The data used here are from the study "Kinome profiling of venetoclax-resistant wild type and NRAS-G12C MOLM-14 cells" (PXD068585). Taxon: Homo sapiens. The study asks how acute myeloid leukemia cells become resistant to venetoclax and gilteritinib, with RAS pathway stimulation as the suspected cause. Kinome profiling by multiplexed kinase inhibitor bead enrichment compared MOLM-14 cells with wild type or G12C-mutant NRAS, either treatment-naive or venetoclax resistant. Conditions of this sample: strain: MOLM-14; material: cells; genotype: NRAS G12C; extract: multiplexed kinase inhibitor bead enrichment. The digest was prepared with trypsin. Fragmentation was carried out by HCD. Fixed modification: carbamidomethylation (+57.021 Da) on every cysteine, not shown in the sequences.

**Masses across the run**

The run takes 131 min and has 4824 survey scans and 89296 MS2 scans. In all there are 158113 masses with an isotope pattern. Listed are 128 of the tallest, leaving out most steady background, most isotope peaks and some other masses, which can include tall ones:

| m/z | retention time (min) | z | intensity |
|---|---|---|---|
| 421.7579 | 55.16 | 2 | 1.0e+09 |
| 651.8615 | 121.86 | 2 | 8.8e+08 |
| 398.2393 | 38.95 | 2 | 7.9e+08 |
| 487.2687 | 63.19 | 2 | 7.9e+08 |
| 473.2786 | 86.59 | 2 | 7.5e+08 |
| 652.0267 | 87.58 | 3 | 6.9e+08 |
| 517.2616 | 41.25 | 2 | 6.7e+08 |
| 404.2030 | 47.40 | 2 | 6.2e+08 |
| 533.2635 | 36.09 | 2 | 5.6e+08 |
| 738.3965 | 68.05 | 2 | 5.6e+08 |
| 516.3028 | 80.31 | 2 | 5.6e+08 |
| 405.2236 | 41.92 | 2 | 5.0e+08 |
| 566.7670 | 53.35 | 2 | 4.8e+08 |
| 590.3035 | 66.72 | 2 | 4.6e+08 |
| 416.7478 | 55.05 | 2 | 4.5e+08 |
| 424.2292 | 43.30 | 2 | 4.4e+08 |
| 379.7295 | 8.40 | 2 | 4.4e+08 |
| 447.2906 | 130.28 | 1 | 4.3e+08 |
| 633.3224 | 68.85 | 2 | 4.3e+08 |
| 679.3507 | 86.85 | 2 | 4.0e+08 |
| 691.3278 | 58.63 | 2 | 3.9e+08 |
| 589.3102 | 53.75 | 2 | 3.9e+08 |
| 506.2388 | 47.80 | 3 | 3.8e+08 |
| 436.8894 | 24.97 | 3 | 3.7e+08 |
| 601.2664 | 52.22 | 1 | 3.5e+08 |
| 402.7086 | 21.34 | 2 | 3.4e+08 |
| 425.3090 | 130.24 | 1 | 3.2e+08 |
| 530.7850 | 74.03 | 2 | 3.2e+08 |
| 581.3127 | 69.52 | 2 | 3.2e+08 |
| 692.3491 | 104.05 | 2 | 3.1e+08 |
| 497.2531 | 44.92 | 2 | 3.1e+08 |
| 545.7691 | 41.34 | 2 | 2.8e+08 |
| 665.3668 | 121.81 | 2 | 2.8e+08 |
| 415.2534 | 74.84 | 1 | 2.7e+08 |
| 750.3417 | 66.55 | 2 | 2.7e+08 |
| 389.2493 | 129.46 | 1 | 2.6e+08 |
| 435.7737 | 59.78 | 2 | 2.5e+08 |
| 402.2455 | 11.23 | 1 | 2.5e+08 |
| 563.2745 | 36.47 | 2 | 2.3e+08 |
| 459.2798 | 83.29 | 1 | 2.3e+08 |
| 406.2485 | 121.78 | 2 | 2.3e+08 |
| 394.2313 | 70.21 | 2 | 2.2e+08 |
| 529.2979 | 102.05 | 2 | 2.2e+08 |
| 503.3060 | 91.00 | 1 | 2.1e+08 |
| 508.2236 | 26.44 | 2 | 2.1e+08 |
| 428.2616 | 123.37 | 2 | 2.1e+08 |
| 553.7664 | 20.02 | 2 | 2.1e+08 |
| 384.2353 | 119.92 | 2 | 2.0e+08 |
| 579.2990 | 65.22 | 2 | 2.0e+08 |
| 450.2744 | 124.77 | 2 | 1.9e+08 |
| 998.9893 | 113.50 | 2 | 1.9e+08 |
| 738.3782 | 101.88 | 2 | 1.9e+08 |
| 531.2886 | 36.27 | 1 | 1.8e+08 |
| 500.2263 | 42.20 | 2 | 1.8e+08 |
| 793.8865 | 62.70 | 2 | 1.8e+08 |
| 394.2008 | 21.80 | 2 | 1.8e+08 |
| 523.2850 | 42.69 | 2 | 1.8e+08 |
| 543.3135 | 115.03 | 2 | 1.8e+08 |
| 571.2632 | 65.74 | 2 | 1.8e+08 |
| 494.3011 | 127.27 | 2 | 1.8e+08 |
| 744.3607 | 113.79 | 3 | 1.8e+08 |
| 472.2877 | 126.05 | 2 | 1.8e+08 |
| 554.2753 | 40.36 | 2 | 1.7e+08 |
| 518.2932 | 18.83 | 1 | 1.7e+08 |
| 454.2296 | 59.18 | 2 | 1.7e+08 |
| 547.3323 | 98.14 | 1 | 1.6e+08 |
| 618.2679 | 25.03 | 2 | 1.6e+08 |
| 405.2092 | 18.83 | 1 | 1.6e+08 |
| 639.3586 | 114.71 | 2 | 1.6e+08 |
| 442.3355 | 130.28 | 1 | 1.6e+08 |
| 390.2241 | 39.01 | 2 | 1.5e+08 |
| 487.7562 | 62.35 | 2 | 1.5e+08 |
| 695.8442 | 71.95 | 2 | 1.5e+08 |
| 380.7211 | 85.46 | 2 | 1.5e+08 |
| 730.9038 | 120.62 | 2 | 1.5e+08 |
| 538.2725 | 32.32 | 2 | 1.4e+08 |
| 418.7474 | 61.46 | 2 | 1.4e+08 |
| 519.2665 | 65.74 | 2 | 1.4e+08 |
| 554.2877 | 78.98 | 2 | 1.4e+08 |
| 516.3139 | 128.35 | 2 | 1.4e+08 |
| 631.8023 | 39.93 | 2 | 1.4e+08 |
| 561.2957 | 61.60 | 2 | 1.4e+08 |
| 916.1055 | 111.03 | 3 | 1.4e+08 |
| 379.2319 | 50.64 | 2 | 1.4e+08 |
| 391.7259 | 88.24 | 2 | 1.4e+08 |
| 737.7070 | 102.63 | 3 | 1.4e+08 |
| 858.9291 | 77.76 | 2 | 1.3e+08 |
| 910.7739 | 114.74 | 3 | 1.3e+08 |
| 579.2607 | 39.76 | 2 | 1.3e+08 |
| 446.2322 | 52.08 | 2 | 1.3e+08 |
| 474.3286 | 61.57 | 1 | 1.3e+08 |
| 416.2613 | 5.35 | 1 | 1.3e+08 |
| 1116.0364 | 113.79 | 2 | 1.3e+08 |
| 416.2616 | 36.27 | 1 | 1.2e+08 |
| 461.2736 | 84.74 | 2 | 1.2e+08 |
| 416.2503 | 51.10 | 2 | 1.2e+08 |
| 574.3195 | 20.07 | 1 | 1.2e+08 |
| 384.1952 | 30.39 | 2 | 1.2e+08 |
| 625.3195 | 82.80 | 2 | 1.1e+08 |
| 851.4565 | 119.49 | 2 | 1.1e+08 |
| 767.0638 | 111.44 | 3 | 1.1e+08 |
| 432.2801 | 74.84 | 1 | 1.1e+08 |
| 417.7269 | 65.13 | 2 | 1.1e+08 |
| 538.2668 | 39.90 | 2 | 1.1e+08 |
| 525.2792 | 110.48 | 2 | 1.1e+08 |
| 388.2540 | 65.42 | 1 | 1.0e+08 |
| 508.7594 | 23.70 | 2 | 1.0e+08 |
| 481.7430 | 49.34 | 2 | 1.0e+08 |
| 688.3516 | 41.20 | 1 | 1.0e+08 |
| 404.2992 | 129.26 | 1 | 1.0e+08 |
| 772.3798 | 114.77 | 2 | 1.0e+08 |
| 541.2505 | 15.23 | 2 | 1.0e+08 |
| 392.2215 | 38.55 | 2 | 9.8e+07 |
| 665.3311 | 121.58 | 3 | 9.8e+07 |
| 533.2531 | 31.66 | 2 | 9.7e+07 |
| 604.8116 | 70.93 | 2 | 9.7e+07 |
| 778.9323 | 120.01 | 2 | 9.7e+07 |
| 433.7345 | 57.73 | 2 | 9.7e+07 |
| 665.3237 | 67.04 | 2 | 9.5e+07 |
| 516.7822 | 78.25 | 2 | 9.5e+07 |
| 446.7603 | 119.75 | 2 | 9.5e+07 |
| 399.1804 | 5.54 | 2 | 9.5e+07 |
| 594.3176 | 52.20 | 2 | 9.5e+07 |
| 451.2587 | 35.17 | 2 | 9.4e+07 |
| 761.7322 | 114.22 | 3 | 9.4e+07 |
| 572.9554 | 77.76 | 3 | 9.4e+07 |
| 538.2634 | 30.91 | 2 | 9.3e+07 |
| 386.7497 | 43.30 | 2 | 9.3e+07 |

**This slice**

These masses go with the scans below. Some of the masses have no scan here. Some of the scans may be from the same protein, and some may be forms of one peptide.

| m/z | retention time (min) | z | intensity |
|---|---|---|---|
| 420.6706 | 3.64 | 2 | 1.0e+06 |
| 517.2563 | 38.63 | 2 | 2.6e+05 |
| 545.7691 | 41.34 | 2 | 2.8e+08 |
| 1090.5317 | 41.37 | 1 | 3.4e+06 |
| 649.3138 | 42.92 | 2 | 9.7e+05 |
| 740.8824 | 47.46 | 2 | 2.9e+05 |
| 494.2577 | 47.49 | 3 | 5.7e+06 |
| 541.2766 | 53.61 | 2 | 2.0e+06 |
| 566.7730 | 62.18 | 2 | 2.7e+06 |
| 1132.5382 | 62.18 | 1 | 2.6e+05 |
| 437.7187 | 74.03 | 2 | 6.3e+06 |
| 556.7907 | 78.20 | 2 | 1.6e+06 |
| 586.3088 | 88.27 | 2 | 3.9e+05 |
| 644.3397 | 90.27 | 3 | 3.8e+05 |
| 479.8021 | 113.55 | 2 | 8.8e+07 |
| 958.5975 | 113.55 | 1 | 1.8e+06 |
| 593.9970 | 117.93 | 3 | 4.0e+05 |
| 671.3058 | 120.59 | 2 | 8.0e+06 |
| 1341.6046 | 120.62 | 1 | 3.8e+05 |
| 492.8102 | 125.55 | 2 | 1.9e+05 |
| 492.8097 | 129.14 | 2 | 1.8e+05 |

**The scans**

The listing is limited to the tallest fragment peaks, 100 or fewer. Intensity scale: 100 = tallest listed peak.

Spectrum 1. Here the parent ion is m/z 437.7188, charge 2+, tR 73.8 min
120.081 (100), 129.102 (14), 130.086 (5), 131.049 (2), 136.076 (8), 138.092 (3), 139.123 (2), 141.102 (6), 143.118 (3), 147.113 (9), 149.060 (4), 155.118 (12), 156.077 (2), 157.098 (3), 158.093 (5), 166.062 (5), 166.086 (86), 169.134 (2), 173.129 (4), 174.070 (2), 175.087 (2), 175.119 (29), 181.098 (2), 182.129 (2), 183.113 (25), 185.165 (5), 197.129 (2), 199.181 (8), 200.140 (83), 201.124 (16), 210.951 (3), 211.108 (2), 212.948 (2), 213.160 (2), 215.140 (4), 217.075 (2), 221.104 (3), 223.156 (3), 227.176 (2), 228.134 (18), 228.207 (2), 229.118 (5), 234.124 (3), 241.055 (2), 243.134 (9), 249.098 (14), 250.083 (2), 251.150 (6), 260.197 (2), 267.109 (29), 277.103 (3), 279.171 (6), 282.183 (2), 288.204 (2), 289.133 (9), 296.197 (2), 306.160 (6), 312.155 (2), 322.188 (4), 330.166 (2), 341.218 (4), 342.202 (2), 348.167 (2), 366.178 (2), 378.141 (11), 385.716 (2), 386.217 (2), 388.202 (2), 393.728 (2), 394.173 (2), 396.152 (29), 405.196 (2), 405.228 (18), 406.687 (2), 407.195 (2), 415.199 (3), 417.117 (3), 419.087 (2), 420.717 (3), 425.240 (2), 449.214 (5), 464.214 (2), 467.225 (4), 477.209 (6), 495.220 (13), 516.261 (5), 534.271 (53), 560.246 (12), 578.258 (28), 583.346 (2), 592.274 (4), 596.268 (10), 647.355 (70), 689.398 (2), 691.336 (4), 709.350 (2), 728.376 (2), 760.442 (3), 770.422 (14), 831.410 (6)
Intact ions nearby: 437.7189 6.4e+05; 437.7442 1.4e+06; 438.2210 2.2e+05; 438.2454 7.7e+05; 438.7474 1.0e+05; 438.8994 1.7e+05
Matched peaks: y1 at 166.086, y2 at 279.171, b2 at 267.109, b3 at 396.152, b4 at 495.220, b5 at 596.268, b6 at 709.350, b2-H2O at 249.098, b3-H2O at 378.141, b4-H2O at 477.209, b5-H2O at 578.258, b6-H2O at 691.336, a4 at 467.225, internal-EVT-H2O at 312.155, internal-EVT at 330.166, internal-HEV-H2O at 348.167, internal-HEV at 366.178, Imm-F at 120.081
Ranked matches:
1. EHEVTIF [very likely]
From: ATP-citrate synthase (ACLY, P53396)

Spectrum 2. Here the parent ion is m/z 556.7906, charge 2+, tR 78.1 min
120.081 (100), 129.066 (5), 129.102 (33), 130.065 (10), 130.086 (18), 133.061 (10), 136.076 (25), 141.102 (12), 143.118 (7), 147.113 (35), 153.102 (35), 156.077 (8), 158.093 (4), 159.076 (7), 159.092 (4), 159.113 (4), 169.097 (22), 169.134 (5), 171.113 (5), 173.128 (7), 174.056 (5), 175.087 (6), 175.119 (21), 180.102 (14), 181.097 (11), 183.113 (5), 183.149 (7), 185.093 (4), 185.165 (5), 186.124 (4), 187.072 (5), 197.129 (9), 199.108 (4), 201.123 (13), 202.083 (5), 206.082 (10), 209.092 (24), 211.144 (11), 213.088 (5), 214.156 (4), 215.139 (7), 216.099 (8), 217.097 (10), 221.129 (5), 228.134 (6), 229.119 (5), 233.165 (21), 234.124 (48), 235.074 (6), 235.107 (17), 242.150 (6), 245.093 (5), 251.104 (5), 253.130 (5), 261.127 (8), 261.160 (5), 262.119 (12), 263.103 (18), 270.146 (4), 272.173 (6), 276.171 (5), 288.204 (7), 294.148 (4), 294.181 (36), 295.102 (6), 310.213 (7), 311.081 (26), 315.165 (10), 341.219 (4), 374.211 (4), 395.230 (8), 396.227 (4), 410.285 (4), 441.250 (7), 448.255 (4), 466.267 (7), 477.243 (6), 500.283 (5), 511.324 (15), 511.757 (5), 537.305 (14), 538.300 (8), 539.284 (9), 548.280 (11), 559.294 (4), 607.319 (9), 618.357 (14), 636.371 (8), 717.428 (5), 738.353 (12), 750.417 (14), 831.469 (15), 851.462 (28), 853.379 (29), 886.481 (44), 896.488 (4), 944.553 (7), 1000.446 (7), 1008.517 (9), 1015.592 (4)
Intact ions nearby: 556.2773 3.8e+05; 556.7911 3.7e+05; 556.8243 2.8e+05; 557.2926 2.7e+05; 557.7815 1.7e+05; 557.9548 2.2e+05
Matched peaks: y1 at 147.113, y2 at 294.181, y3 at 395.230, y4 at 466.267, y5 at 537.305, y6 at 636.371, y7 at 750.417, y8 at 851.462, b2 at 262.119, y1-H2O at 129.102, y1-NH3 at 130.086, y2-H2O at 276.171, y4-H2O at 448.255, y6-H2O at 618.357, b2-NH3 at 245.093, a2 at 234.124, prec-NH3^2+ at 548.280, internal-VAA at 242.150, internal-TNV at 315.165, Imm-F at 120.081
Ranked matches:
1. NFTNVAATFK [near certain]
From: ATP-citrate synthase (ACLY, P53396)

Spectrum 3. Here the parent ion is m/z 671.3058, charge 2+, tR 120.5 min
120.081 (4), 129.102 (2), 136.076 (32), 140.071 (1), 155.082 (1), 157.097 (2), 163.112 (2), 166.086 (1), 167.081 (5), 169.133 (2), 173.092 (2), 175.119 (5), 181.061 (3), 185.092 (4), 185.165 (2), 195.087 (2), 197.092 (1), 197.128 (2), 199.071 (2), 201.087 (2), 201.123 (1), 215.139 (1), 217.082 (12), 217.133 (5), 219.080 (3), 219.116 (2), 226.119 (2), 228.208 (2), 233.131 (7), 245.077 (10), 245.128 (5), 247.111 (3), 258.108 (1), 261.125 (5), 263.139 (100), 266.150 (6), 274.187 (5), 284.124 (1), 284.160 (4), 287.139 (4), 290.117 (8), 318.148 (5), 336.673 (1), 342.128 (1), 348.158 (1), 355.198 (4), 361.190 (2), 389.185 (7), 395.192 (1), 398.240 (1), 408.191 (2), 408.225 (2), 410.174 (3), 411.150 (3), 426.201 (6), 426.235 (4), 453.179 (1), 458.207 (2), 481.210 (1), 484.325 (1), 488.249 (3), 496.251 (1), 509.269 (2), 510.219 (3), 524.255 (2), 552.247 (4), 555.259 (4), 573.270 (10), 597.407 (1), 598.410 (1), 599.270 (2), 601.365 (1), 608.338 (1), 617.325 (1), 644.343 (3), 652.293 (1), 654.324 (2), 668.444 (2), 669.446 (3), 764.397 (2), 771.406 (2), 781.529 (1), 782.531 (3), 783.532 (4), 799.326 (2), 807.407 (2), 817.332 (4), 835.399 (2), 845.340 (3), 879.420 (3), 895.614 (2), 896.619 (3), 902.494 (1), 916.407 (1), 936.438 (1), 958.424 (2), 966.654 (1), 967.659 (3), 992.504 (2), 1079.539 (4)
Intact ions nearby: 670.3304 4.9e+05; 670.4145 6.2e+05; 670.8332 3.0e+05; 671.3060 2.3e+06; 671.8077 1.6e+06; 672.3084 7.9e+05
Matched peaks: y1 at 166.086, y2 at 263.139, y3 at 426.201, b2 at 245.077, b3 at 342.128, b6 at 599.270, b8 at 817.332, b9 at 916.407, y2-H2O at 245.128, y3-H2O at 408.191, b4-H2O at 411.150, b5-H2O at 510.219, b7-H2O at 652.293, b8-H2O at 799.326, a2 at 217.082, internal-PS-CO at 157.097, internal-PS-H2O at 167.081, internal-PS at 185.092, internal-AM[Oxidation] at 219.080, internal-M[Oxidation]V-CO at 219.116, internal-M[Oxidation]V at 247.111, internal-YP at 261.125, internal-PSV-H2O at 266.150, internal-PSV at 284.160, internal-AAM[Oxidation] at 290.117, internal-AM[Oxidation]V at 318.148, internal-PSVA at 355.198, internal-VAAM[Oxidation] at 389.185, internal-M[Oxidation]VY at 410.174, internal-PSVAA at 426.235, internal-AM[Oxidation]VY at 481.210, internal-PSVAAM[Oxidation] at 573.270, Imm-F at 120.081, Imm-Y at 136.076
Ranked matches:
1. DEPSVAAM[Oxidation]VYPF [near certain]
From: ATP-citrate synthase (ACLY, P53396)

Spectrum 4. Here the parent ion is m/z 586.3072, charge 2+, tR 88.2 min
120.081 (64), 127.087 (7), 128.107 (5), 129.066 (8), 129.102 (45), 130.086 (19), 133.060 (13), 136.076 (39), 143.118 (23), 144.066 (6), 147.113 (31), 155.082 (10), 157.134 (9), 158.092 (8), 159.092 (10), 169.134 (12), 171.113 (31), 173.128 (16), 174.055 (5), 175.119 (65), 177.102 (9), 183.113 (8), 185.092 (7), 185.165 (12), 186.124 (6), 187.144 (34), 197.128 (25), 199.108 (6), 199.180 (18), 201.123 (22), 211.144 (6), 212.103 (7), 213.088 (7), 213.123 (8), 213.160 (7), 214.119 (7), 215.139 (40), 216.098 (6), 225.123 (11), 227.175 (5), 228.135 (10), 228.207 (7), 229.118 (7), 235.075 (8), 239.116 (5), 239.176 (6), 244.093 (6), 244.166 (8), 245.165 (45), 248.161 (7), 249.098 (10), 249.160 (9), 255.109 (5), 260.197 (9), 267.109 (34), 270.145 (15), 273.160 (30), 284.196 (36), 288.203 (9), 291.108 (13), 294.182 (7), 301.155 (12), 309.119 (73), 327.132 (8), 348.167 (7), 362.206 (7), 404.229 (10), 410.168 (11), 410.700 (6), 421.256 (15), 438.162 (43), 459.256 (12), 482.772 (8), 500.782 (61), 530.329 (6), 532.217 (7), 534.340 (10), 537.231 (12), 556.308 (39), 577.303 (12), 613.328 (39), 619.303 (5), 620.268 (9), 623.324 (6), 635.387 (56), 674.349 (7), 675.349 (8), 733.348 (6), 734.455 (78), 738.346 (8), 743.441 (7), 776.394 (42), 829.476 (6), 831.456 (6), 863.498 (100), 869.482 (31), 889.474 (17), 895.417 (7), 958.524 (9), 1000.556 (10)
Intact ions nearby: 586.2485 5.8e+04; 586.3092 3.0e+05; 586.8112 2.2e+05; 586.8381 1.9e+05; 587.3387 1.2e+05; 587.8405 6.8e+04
Matched peaks: y1 at 175.119, y3 at 421.256, y4 at 534.340, y5 at 635.387, y6 at 734.455, y7 at 863.498, y8 at 1000.556, y8^2+ at 500.782, b2 at 309.119, b3 at 438.162, b4 at 537.231, y1-NH3 at 158.092, y3-NH3 at 404.229, b2-H2O at 291.108, b5-H2O at 620.268, b6-H2O at 733.348, a1 at 144.066, a3 at 410.168, prec-H2O^2+ at 577.303, internal-TIF at 362.206, Imm-F at 120.081
Ranked matches:
1. [Acetyl]-EHEVTIFVR [very likely]
From: ATP-citrate synthase (ACLY, P53396)

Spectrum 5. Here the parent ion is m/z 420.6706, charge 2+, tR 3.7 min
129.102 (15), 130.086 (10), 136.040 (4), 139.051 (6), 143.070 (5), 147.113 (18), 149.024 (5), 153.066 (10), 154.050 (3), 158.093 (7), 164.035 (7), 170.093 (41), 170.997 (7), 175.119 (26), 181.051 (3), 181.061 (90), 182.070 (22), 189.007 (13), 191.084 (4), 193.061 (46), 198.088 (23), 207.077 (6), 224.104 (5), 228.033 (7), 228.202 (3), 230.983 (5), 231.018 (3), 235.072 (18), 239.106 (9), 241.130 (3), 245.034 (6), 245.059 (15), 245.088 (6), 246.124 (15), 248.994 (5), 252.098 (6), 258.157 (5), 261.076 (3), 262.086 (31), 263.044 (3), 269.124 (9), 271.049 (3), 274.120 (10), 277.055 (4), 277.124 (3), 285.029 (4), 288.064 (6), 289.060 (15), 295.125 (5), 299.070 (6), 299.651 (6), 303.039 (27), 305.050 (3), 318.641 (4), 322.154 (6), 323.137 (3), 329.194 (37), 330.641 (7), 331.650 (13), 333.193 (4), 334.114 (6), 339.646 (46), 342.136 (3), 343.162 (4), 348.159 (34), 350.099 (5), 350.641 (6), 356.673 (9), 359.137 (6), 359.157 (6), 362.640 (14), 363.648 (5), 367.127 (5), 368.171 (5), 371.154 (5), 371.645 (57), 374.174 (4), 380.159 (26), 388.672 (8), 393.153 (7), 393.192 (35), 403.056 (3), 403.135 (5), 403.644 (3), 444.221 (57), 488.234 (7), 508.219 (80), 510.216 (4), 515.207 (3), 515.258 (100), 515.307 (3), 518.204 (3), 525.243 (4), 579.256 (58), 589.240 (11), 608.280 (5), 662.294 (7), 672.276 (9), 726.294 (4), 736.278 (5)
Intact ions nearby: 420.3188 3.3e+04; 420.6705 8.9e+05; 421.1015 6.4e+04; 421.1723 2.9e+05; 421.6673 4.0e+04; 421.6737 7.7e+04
Matched peaks: y1 at 175.119, y2 at 322.154, y3 at 393.192, y4 at 508.219, y5 at 579.256, y6 at 726.294, y6^2+ at 363.648, b2 at 262.086, y1-NH3 at 158.093, y2-CH4SO at 258.157, y3-CH4SO at 329.194, y4-CH4SO at 444.221, y5-CH4SO at 515.258, y6-CH4SO at 662.294, y6-CH4SO^2+ at 331.650, b2-CH4SO at 198.088, b2-NH3 at 245.059, b3-CH4SO at 269.124, prec-CH4SO^2+ at 388.672
Ranked matches:
1. NM[Oxidation]ADAM[Oxidation]R [near certain]
From: ATP-citrate synthase (ACLY, P53396)

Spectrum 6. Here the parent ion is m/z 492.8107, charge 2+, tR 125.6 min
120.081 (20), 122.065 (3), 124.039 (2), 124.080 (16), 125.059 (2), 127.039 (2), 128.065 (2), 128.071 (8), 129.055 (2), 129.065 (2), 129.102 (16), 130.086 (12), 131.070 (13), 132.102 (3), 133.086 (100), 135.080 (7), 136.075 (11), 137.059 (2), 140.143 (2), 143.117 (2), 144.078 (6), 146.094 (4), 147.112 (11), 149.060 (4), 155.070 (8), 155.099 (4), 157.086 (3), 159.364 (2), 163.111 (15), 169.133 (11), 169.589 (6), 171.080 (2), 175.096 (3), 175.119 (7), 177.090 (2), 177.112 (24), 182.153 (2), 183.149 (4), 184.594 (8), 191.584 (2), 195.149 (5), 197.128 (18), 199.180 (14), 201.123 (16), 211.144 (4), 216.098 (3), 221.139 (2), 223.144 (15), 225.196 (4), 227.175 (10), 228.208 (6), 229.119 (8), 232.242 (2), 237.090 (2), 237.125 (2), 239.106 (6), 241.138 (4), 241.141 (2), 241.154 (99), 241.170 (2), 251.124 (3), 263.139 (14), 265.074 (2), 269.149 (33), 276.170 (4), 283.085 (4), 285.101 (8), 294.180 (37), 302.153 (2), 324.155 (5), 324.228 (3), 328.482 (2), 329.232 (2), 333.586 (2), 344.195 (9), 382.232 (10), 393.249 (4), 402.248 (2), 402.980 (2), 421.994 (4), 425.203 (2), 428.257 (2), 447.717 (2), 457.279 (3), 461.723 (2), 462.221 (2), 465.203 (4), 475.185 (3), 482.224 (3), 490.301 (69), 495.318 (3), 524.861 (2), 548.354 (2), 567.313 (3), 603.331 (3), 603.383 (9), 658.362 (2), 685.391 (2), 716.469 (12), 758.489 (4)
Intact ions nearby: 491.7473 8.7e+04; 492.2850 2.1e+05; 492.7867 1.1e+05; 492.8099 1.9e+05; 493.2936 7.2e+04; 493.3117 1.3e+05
Matched peaks: y1 at 147.112, y2 at 294.180, y3 at 393.249, y4 at 490.301, y5 at 603.383, y6 at 716.469, b2 at 269.149, b3 at 382.232, b4 at 495.318, y1-H2O at 129.102, y1-NH3 at 130.086, y2-H2O at 276.170, a1 at 128.071, a2 at 241.154, internal-LIP at 324.228, internal-PVF at 344.195, internal-IPVF at 457.279, Imm-F at 120.081
Ranked matches:
1. [Delta:H(2)C(2)]-EILIPVFK [very likely]
From: ATP-citrate synthase (ACLY, P53396)

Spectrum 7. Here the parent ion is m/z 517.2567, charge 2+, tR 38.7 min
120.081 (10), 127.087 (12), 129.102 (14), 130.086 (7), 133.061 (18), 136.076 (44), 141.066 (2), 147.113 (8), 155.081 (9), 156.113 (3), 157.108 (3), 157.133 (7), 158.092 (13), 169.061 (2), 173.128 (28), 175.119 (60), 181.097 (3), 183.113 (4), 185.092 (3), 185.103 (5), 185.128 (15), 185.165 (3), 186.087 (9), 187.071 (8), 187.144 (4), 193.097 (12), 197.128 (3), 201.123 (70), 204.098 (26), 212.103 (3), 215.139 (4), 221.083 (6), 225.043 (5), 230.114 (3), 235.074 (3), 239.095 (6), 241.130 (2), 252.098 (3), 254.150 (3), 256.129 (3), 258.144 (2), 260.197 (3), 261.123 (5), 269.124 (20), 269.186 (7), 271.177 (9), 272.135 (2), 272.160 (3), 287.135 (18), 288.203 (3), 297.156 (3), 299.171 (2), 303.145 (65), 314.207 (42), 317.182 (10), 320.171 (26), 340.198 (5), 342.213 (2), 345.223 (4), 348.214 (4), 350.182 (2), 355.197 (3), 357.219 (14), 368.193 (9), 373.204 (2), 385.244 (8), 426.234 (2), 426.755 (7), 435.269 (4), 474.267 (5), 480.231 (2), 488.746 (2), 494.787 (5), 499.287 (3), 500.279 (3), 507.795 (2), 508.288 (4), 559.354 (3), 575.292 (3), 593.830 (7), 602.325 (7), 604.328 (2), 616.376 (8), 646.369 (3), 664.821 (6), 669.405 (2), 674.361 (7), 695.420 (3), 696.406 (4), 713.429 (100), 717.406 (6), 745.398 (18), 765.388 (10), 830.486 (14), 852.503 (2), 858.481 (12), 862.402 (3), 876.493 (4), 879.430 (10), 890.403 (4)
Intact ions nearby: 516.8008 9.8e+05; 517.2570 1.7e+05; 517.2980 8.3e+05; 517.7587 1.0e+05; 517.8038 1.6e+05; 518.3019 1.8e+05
Matched peaks: y1 at 175.119, y2 at 288.203, y3 at 345.223, y4 at 474.267, y5 at 602.325, y6 at 765.388, y7 at 879.430, y8^2+ at 488.746, b2 at 155.081, b3 at 269.124, y1-H2O at 157.108, y1-NH3 at 158.092, y2-NH3 at 271.177, y7-NH3 at 862.402, y8-NH3^2+ at 480.231, b3-NH3 at 252.098, a2 at 127.087, a3 at 241.130, Imm-Y at 136.076
Ranked matches:
1. GPNYQEGLR [near certain]
From: ATP-citrate synthase (ACLY, P53396)

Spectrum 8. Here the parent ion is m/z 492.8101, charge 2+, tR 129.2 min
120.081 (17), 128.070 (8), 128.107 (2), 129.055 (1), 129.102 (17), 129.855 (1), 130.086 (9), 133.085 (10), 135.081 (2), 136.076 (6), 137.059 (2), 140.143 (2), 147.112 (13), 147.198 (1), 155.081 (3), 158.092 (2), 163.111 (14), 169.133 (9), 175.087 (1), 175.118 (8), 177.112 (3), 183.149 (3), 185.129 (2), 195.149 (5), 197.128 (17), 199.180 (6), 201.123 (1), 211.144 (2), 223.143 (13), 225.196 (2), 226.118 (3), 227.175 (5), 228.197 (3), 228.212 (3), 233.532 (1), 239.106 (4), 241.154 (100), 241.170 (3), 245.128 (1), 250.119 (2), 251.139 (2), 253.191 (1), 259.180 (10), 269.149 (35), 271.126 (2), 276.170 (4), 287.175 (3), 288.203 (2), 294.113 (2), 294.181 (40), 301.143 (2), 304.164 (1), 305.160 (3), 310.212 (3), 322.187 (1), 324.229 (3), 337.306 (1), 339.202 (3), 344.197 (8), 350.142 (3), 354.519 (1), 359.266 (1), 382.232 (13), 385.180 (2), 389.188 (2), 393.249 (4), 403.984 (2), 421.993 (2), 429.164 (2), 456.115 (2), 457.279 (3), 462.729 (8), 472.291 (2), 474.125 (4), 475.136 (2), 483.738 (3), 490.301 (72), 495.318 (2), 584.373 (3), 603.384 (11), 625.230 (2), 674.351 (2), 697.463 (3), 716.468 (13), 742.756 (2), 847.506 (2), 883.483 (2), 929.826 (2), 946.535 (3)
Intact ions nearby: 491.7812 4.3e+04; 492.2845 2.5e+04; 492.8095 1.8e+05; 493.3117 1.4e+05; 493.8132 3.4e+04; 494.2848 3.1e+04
The same precursor as scan 6, but 4 min later. The peaks in common include scan 6's b3, b4, y1, y2, y3, y4, y5 and y6.
Matched peaks: y1 at 147.112, y2 at 294.181, y3 at 393.249, y4 at 490.301, y5 at 603.384, y6 at 716.468, b2 at 269.149, b3 at 382.232, b4 at 495.318, y1-H2O at 129.102, y1-NH3 at 130.086, y2-H2O at 276.170, y4-H2O at 472.291, b2-H2O at 251.139, a1 at 128.070, a2 at 241.154, internal-PV-CO at 169.133, internal-IP-CO at 183.149, internal-PV at 197.128, internal-IL-CO at 199.180, internal-IP at 211.144, internal-IL at 227.175, internal-IPV at 310.212, internal-LIP at 324.229, internal-PVF at 344.197, internal-IPVF at 457.279, Imm-F at 120.081
Ranked matches:
1. [Delta:H(2)C(2)]-EILIPVFK [very likely]
From: ATP-citrate synthase (ACLY, P53396)

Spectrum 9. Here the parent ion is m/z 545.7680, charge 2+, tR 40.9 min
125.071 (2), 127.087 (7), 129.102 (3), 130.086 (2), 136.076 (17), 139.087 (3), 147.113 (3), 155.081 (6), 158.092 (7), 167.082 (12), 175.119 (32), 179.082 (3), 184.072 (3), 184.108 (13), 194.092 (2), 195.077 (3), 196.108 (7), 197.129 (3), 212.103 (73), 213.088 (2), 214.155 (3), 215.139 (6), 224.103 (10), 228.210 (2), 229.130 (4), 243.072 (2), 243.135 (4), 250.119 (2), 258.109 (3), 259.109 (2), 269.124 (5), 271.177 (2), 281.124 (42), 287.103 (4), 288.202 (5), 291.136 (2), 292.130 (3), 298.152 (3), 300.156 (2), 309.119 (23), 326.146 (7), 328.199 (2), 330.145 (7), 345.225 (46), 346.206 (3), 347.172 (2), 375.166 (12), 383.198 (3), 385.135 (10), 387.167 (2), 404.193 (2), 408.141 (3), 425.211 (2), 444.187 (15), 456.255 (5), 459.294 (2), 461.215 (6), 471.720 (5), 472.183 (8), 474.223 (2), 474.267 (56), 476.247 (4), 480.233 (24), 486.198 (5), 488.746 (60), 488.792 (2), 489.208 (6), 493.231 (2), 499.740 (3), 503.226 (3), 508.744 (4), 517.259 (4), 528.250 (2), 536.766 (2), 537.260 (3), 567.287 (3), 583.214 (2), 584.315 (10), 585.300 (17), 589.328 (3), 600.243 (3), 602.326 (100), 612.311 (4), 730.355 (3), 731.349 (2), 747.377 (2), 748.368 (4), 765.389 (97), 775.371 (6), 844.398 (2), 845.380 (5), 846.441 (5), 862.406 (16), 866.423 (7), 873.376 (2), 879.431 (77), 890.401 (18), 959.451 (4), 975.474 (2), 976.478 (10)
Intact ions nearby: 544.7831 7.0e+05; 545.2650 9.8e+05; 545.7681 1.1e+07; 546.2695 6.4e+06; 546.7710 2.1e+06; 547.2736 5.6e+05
Compared with scan 7, this peptide measures about 57.02 Da heavier. Recurring here: that scan's y1, y2, y3, y4, y5, y6, y7 and y8^2+. Shifted by that mass: scan 7's b2 to 212.103 (b3 here), b3 to 326.146 (b4 here).
Matched peaks: y1 at 175.119, y2 at 288.202, y3 at 345.225, y4 at 474.267, y5 at 602.326, y6 at 765.389, y6^2+ at 383.198, y7 at 879.431, y8 at 976.478, y8^2+ at 488.746, y9^2+ at 517.259, b3 at 212.103, b4 at 326.146, b5 at 489.208, y1-NH3 at 158.092, y2-NH3 at 271.177, y3-NH3 at 328.199, y4-H2O at 456.255, y5-H2O at 584.315, y5-NH3 at 585.300, y6-H2O at 747.377, y6-NH3 at 748.368, y7-NH3 at 862.406, y8-NH3 at 959.451, y8-NH3^2+ at 480.233, y9-NH3^2+ at 508.744, b3-H2O at 194.092, b4-NH3 at 309.119, b5-NH3 at 472.183, b6-NH3 at 600.243, a3 at 184.108, a4 at 298.152, a5 at 461.215, prec-H2O^2+ at 536.766, internal-GP-CO at 127.087, internal-GP at 155.081, internal-QE at 258.109, internal-GPN at 269.124, internal-YQ at 292.130, internal-EGL at 300.156, internal-PNY at 375.166, internal-PNYQ at 503.226, Imm-Y at 136.076
Ranked matches:
1. GGPNYQEGLR [near certain]
From: ATP-citrate synthase (ACLY, P53396)

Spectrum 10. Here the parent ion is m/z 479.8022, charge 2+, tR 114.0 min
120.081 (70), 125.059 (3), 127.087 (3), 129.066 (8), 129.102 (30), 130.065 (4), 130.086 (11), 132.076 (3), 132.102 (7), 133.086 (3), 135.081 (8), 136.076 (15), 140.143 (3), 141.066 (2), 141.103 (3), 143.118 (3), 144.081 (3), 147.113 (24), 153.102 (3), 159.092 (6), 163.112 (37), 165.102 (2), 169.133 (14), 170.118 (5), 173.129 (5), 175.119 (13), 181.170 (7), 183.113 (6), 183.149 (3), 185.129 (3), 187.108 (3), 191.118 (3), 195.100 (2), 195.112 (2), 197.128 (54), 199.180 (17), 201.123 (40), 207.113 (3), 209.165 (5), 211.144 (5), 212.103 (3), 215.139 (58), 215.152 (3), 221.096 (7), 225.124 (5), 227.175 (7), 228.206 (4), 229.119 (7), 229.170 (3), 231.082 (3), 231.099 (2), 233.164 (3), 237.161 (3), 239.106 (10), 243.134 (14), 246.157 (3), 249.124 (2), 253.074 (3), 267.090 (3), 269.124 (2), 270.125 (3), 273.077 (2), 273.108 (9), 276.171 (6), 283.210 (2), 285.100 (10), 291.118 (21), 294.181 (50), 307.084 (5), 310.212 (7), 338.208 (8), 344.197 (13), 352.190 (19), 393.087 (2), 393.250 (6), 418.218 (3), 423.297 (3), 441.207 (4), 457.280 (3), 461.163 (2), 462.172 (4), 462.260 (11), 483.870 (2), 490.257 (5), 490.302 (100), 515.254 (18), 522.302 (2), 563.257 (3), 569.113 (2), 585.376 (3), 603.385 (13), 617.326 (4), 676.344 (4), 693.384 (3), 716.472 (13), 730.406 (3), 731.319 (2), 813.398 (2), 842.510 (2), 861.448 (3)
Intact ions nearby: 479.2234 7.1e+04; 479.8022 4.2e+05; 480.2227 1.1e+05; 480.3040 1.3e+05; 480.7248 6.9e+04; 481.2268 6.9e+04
Compared with scan 8, this peptide measures about 26.02 Da lighter. Recurring here: that scan's y1, y2, y3, y4, y5 and y6. Moved by the same mass: that scan's b2 to 243.134.
Matched peaks: y1 at 147.113, y2 at 294.181, y3 at 393.250, y4 at 490.302, y5 at 603.385, y6 at 716.472, b2 at 243.134, y1-H2O at 129.102, y1-NH3 at 130.086, y2-H2O at 276.171, b2-H2O at 225.124, b3-H2O at 338.208, a2 at 215.139, internal-IPV at 310.212, internal-PVF at 344.197, internal-LIPV at 423.297, internal-IPVF at 457.280, Imm-F at 120.081
Ranked matches:
1. EILIPVFK [near certain]
From: ATP-citrate synthase (ACLY, P53396)

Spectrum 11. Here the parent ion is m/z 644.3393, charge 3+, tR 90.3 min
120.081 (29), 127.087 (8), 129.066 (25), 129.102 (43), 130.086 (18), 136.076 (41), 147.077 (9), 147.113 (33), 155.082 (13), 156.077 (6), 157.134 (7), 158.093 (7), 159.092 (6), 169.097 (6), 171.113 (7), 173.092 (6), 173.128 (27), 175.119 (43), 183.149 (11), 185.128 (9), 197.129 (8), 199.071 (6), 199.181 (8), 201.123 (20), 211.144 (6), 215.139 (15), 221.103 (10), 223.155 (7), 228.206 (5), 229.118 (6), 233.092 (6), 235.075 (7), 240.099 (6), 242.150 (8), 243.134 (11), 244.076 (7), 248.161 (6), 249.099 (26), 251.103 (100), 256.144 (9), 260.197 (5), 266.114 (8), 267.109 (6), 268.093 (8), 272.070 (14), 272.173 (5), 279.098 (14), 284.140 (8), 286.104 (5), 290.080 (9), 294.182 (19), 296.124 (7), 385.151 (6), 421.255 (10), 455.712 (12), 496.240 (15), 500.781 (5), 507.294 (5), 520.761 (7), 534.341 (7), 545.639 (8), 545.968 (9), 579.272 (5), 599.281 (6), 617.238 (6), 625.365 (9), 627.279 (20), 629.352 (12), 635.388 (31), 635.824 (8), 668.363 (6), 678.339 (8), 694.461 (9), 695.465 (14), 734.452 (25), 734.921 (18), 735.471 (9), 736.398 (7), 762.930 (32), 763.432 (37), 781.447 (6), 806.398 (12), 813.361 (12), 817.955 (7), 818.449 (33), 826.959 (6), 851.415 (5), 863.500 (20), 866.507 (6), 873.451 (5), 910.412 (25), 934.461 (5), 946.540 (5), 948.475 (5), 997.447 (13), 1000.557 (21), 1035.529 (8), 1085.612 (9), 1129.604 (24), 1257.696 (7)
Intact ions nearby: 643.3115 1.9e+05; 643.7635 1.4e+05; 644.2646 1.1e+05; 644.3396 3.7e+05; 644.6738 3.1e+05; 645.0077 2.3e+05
Against scan 4, the neutral mass is about 759.40 Da heavier. Recurring here: that scan's y1, y3, y4, y5, y6, y7, y8 and y8^2+.
Matched peaks: y1 at 175.119, y3 at 421.255, y4 at 534.341, y5 at 635.388, y6 at 734.452, y7 at 863.500, y8 at 1000.557, y8^2+ at 500.781, y9 at 1129.604, y10 at 1257.696, y10^2+ at 629.352, y13^2+ at 762.930, y14^2+ at 826.959, b2 at 279.098, b10^2+ at 599.281, y1-NH3 at 158.093, y14-H2O^2+ at 817.955, y14-NH3^2+ at 818.449, a2 at 251.103, Imm-F at 120.081, Imm-Y at 136.076, y13^2+ isotope at 763.432
Ranked matches:
1. DYQGPLKEHEVTIFVR [near certain]
From: ATP-citrate synthase (ACLY, P53396)

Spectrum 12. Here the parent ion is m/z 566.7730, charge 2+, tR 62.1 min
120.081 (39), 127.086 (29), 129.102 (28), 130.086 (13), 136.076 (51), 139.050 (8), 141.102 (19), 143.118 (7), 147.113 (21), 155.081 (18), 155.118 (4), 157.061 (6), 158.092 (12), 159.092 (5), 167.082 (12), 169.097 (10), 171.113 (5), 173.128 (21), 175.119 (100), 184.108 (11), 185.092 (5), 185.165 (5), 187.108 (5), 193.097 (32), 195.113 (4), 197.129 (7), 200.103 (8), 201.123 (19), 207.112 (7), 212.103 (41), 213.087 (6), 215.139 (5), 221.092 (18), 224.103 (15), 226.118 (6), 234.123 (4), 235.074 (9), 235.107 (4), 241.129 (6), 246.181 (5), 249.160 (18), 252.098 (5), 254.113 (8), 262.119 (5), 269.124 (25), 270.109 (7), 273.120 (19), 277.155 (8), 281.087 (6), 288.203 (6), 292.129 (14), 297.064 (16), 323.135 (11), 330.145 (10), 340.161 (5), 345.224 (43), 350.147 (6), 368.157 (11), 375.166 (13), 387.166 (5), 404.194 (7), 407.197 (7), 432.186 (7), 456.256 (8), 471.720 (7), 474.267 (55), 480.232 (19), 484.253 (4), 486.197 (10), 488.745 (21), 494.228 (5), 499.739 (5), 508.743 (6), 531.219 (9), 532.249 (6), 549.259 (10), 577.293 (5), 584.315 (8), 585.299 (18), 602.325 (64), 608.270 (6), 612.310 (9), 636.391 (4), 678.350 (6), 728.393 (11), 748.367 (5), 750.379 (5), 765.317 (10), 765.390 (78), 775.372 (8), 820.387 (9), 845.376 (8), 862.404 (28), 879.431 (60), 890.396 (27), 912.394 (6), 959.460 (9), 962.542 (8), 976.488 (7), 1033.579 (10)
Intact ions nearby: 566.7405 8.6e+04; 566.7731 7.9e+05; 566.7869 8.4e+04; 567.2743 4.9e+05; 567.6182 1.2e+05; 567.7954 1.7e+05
Compared with scan 9, the neutral mass is about 42.01 Da heavier. Recurring here: that scan's y2, y3, y4, y5, y6, y7, y8 and y8^2+. Moved by the same mass: scan 9's b3 to 254.113, b4 to 368.157, b5 to 531.219.
Matched peaks: y1 at 175.119, y2 at 288.203, y3 at 345.224, y4 at 474.267, y5 at 602.325, y6 at 765.390, y7 at 879.431, y8 at 976.488, y8^2+ at 488.745, b2 at 157.061, b3 at 254.113, b4 at 368.157, b5 at 531.219, y1-NH3 at 158.092, y4-H2O at 456.256, y5-H2O at 584.315, y5-NH3 at 585.299, y6-NH3 at 748.367, y7-NH3 at 862.404, y8-NH3 at 959.460, y8-NH3^2+ at 480.232, y9-NH3^2+ at 508.743, b2-H2O at 139.050, b4-H2O at 350.147, a3 at 226.118, a4 at 340.161, internal-GP-CO at 127.086, internal-GL-CO at 143.118, internal-GP at 155.081, internal-GL at 171.113, internal-PN-CO at 184.108, internal-PN at 212.103, internal-GPN at 269.124, internal-YQ at 292.129, internal-PNY at 375.166, internal-GPNY at 432.186, Imm-Y at 136.076
Ranked matches:
1. [Acetyl]-GGPNYQEGLR [very likely]
From: ATP-citrate synthase (ACLY, P53396)

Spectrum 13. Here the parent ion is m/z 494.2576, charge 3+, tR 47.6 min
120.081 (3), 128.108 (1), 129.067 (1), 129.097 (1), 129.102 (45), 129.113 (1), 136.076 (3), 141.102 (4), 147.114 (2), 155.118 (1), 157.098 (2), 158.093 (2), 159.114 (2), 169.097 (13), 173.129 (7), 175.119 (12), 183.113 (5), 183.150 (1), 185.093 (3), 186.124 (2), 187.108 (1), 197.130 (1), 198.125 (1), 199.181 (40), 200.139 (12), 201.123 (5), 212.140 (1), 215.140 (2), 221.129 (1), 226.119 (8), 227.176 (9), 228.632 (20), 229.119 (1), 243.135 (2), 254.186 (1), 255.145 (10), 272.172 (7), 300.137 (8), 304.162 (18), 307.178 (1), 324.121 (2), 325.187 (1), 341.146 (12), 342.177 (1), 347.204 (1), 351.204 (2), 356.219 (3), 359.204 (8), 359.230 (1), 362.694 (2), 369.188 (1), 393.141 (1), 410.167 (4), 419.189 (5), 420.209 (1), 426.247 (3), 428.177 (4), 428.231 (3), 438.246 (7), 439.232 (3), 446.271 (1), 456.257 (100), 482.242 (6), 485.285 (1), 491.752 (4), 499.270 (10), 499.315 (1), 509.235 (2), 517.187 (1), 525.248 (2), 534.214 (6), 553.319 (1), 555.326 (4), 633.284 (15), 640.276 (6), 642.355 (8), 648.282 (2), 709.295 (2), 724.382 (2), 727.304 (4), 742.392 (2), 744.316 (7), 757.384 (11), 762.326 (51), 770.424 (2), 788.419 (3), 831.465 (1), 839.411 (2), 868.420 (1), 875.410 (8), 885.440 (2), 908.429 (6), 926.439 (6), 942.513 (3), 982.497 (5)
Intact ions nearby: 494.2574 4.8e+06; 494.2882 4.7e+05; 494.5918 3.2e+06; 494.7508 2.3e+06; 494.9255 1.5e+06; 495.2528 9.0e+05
Matched peaks: y1 at 175.119, y2 at 272.172, y3 at 359.204, y4 at 456.257, y4^2+ at 228.632, y5 at 555.326, y6 at 642.355, y7 at 757.384, y8 at 885.440, y9 at 982.497, y9^2+ at 491.752, b2 at 200.139, b5 at 499.270, b7 at 724.382, b7^2+ at 362.694, b8 at 839.411, b8^2+ at 420.209, b9 at 926.439, y1-NH3 at 158.093, y2-NH3 at 255.145, y3-NH3 at 342.177, y4-H2O at 438.246, y4-NH3 at 439.232, y8-NH3 at 868.420, b2-NH3 at 183.113, b4-NH3 at 351.204, b5-NH3 at 482.242, b9-H2O at 908.429, internal-PA-CO at 141.102, internal-PS-CO at 157.098, internal-SV-CO at 159.114, internal-PA at 169.097, internal-PS at 185.093, internal-SV at 187.108, internal-VP at 197.130, internal-PQ-CO at 198.125, internal-PQ at 226.119, internal-PAM at 300.137, internal-PQD at 341.146, internal-PQDS at 428.177, internal-KPAM at 428.231, internal-PAMPQ at 525.248, internal-PAMPQD at 640.276, Imm-R at 129.113
Ranked matches:
1. AKPAMPQDSVPSPR [near certain]
From: ATP-citrate synthase (ACLY, P53396)

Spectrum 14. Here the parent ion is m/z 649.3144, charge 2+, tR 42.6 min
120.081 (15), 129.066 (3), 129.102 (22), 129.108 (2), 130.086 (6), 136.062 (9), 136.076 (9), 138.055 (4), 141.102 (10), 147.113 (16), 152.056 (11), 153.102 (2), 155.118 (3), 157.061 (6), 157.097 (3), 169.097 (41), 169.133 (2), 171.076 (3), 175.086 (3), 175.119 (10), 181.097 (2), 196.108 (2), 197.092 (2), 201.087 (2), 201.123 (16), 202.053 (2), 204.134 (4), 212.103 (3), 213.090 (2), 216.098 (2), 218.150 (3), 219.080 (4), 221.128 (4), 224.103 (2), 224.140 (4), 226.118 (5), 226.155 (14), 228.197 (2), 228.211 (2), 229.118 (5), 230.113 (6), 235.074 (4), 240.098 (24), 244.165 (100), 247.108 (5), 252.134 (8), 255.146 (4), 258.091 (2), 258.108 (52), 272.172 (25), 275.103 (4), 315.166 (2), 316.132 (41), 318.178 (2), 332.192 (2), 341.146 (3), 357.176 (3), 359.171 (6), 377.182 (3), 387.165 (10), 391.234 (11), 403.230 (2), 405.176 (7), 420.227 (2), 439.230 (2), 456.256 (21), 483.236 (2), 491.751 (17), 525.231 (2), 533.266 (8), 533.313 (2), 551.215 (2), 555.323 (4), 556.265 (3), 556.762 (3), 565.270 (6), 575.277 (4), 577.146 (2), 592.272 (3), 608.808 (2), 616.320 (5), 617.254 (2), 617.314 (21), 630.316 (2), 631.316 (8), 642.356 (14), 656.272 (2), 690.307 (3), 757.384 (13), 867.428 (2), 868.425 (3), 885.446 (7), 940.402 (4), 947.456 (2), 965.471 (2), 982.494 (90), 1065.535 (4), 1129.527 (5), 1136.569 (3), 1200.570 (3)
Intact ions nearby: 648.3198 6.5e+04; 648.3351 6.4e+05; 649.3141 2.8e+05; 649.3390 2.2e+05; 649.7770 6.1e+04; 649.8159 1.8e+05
Compared with scan 13, the neutral mass is about 183.14 Da lighter. The peaks in common include that scan's y2, y4, y5, y6, y7, y8, y9 and y9^2+. Moved by the same mass: that scan's b5 to 316.132 (b3 here), b8 to 656.272 (b6 here).
Matched peaks: y1 at 175.119, y2 at 272.172, y4 at 456.256, y5 at 555.323, y6 at 642.356, y7 at 757.384, y8 at 885.446, y9 at 982.494, y9^2+ at 491.751, y10 at 1129.527, y10^2+ at 565.270, y11 at 1200.570, b2 at 169.097, b3 at 316.132, b6 at 656.272, y2-NH3 at 255.146, y4-NH3 at 439.230, y8-H2O at 867.428, y9-NH3 at 965.471, y9-NH3^2+ at 483.236, y10-CH4SO at 1065.535, y10-CH4SO^2+ at 533.266, y10-H2O^2+ at 556.265, y11-CH4SO at 1136.569, y11-NH3^2+ at 592.272, b3-CH4SO at 252.134, a2 at 141.102, prec-CH4SO^2+ at 617.314, internal-PQD at 341.146, y10-H2O^2+ isotope at 556.762
Ranked matches:
1. PAM[Oxidation]PQDSVPSPR [near certain]
From: ATP-citrate synthase (ACLY, P53396)

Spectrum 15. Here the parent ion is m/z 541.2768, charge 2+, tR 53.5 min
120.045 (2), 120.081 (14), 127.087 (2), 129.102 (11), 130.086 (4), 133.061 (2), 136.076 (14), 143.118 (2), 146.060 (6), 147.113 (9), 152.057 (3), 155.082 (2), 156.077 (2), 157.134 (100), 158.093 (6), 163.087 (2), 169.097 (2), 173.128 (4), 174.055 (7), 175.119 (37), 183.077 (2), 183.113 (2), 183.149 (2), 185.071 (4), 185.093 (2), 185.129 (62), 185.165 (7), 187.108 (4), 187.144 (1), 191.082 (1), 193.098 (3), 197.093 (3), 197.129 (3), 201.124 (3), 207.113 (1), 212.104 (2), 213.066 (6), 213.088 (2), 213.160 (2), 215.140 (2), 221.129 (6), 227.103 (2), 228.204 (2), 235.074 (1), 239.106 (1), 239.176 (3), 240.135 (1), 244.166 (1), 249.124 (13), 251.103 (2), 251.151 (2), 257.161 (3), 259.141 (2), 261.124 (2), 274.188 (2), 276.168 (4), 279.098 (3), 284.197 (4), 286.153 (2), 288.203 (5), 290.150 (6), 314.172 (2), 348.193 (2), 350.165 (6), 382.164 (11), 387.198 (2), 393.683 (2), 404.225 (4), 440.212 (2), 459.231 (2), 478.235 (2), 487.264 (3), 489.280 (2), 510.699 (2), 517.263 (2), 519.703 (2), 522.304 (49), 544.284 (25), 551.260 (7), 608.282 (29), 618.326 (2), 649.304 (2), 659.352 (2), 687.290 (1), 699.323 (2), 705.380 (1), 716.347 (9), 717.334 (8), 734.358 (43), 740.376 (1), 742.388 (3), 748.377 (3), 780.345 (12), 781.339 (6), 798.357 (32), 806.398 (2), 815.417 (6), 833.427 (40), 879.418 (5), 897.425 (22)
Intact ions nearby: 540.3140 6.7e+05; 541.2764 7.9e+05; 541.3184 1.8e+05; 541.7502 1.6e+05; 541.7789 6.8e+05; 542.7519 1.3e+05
Matched peaks: y1 at 175.119, y2 at 276.168, y3 at 404.225, y4 at 551.260, y5 at 608.282, y6 at 798.357, y7 at 897.425, b2 at 185.129, b3 at 284.197, y1-NH3 at 158.093, y2-NH3 at 259.141, y3-NH3 at 387.198, y4-CH4SO at 487.264, y5-CH4SO at 544.284, y6-CH4SO at 734.358, y6-H2O at 780.345, y7-CH4SO at 833.427, y7-H2O at 879.418, y7-H2O^2+ at 440.212, b7-CH4SO at 742.388, a2 at 157.134, internal-IV-CO at 185.165, internal-IV at 213.160, internal-VW[Trp->Kynurenin] at 290.150
Ranked matches:
1. AIVW[Trp->Kynurenin]GM[Oxidation]QTR [very likely]
From: ATP-citrate synthase (ACLY, P53396)

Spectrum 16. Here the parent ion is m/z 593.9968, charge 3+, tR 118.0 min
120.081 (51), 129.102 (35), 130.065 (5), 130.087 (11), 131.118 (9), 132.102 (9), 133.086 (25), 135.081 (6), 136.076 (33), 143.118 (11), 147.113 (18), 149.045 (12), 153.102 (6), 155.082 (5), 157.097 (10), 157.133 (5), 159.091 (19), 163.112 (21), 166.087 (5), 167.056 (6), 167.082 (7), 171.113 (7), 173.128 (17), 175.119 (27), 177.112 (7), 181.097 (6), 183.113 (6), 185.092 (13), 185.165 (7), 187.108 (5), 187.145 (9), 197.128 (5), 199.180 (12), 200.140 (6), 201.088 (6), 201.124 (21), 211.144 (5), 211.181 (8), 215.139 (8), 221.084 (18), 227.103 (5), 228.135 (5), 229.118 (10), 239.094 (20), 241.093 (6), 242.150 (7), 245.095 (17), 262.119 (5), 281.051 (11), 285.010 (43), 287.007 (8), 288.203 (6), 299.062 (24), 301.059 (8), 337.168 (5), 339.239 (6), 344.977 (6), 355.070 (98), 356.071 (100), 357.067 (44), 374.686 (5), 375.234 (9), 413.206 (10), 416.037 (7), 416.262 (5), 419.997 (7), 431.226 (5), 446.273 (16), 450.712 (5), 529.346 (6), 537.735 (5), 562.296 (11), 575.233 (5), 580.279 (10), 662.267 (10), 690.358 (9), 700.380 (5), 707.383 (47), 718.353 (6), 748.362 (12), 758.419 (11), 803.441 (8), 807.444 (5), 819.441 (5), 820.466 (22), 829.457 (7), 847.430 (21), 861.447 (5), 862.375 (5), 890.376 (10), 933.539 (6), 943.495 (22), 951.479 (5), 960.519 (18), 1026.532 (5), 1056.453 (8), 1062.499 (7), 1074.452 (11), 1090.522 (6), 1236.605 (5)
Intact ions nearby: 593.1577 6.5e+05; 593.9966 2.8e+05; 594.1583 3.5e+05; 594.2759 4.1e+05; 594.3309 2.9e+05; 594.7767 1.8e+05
Matched peaks: y1 at 175.119, y2 at 288.203, y3 at 375.234, y4 at 446.273, y6 at 707.383, y7 at 820.466, b1 at 171.113, b6 at 748.362, b6^2+ at 374.686, b7 at 847.430, b8 at 960.519, b14^2+ at 803.441, y6-NH3 at 690.358, b8-NH3 at 943.495, a1 at 143.118, a7 at 819.441, Imm-F at 120.081
Ranked matches:
1. [Acetyl]-KHPEVDVLINFASLR [toss-up]
From: ATP-citrate synthase (ACLY, P53396), if the peptide is right

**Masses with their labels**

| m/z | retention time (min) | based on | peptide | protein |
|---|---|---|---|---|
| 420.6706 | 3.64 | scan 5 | NM[Oxidation]ADAM[Oxidation]R | ACLY |
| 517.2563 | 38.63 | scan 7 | GPNYQEGLR | ACLY |
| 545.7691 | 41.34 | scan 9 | GGPNYQEGLR | ACLY |
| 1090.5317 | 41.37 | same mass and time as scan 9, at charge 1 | GGPNYQEGLR | ACLY |
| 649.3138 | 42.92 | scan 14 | PAM[Oxidation]PQDSVPSPR | ACLY |
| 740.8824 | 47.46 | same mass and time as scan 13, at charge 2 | AKPAMPQDSVPSPR | ACLY |
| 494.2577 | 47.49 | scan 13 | AKPAMPQDSVPSPR | ACLY |
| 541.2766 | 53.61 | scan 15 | AIVW[Trp->Kynurenin]GM[Oxidation]QTR | ACLY |
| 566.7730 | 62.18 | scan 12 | [Acetyl]-GGPNYQEGLR | ACLY |
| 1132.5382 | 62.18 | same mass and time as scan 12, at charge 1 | [Acetyl]-GGPNYQEGLR | ACLY |
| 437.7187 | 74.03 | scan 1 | EHEVTIF | ACLY |
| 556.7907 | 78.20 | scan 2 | NFTNVAATFK | ACLY |
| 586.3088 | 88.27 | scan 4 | [Acetyl]-EHEVTIFVR | ACLY |
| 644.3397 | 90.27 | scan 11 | DYQGPLKEHEVTIFVR | ACLY |
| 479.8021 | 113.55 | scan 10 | EILIPVFK | ACLY |
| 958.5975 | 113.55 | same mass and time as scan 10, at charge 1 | EILIPVFK | ACLY |
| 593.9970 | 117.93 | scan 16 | [Acetyl]-KHPEVDVLINFASLR (uncertain) | ACLY, if the peptide is right |
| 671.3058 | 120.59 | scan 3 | DEPSVAAM[Oxidation]VYPF | ACLY |
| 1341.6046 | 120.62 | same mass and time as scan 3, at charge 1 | DEPSVAAM[Oxidation]VYPF | ACLY |
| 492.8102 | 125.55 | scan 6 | [Delta:H(2)C(2)]-EILIPVFK | ACLY |
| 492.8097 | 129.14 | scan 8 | [Delta:H(2)C(2)]-EILIPVFK | ACLY |

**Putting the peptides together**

- Scans 1, 2, 3, 4, 5, 6, 7, 8, 9, 10, 11, 12, 13, 14 and 15: 12 peptides of ATP-citrate synthase (ACLY, P53396). These scans cover residues 346-355, 363-378, 380-389, 470-483, 499-507, 522-533 and 547-561 of its 1101 residues. Scan 16 may belong here too.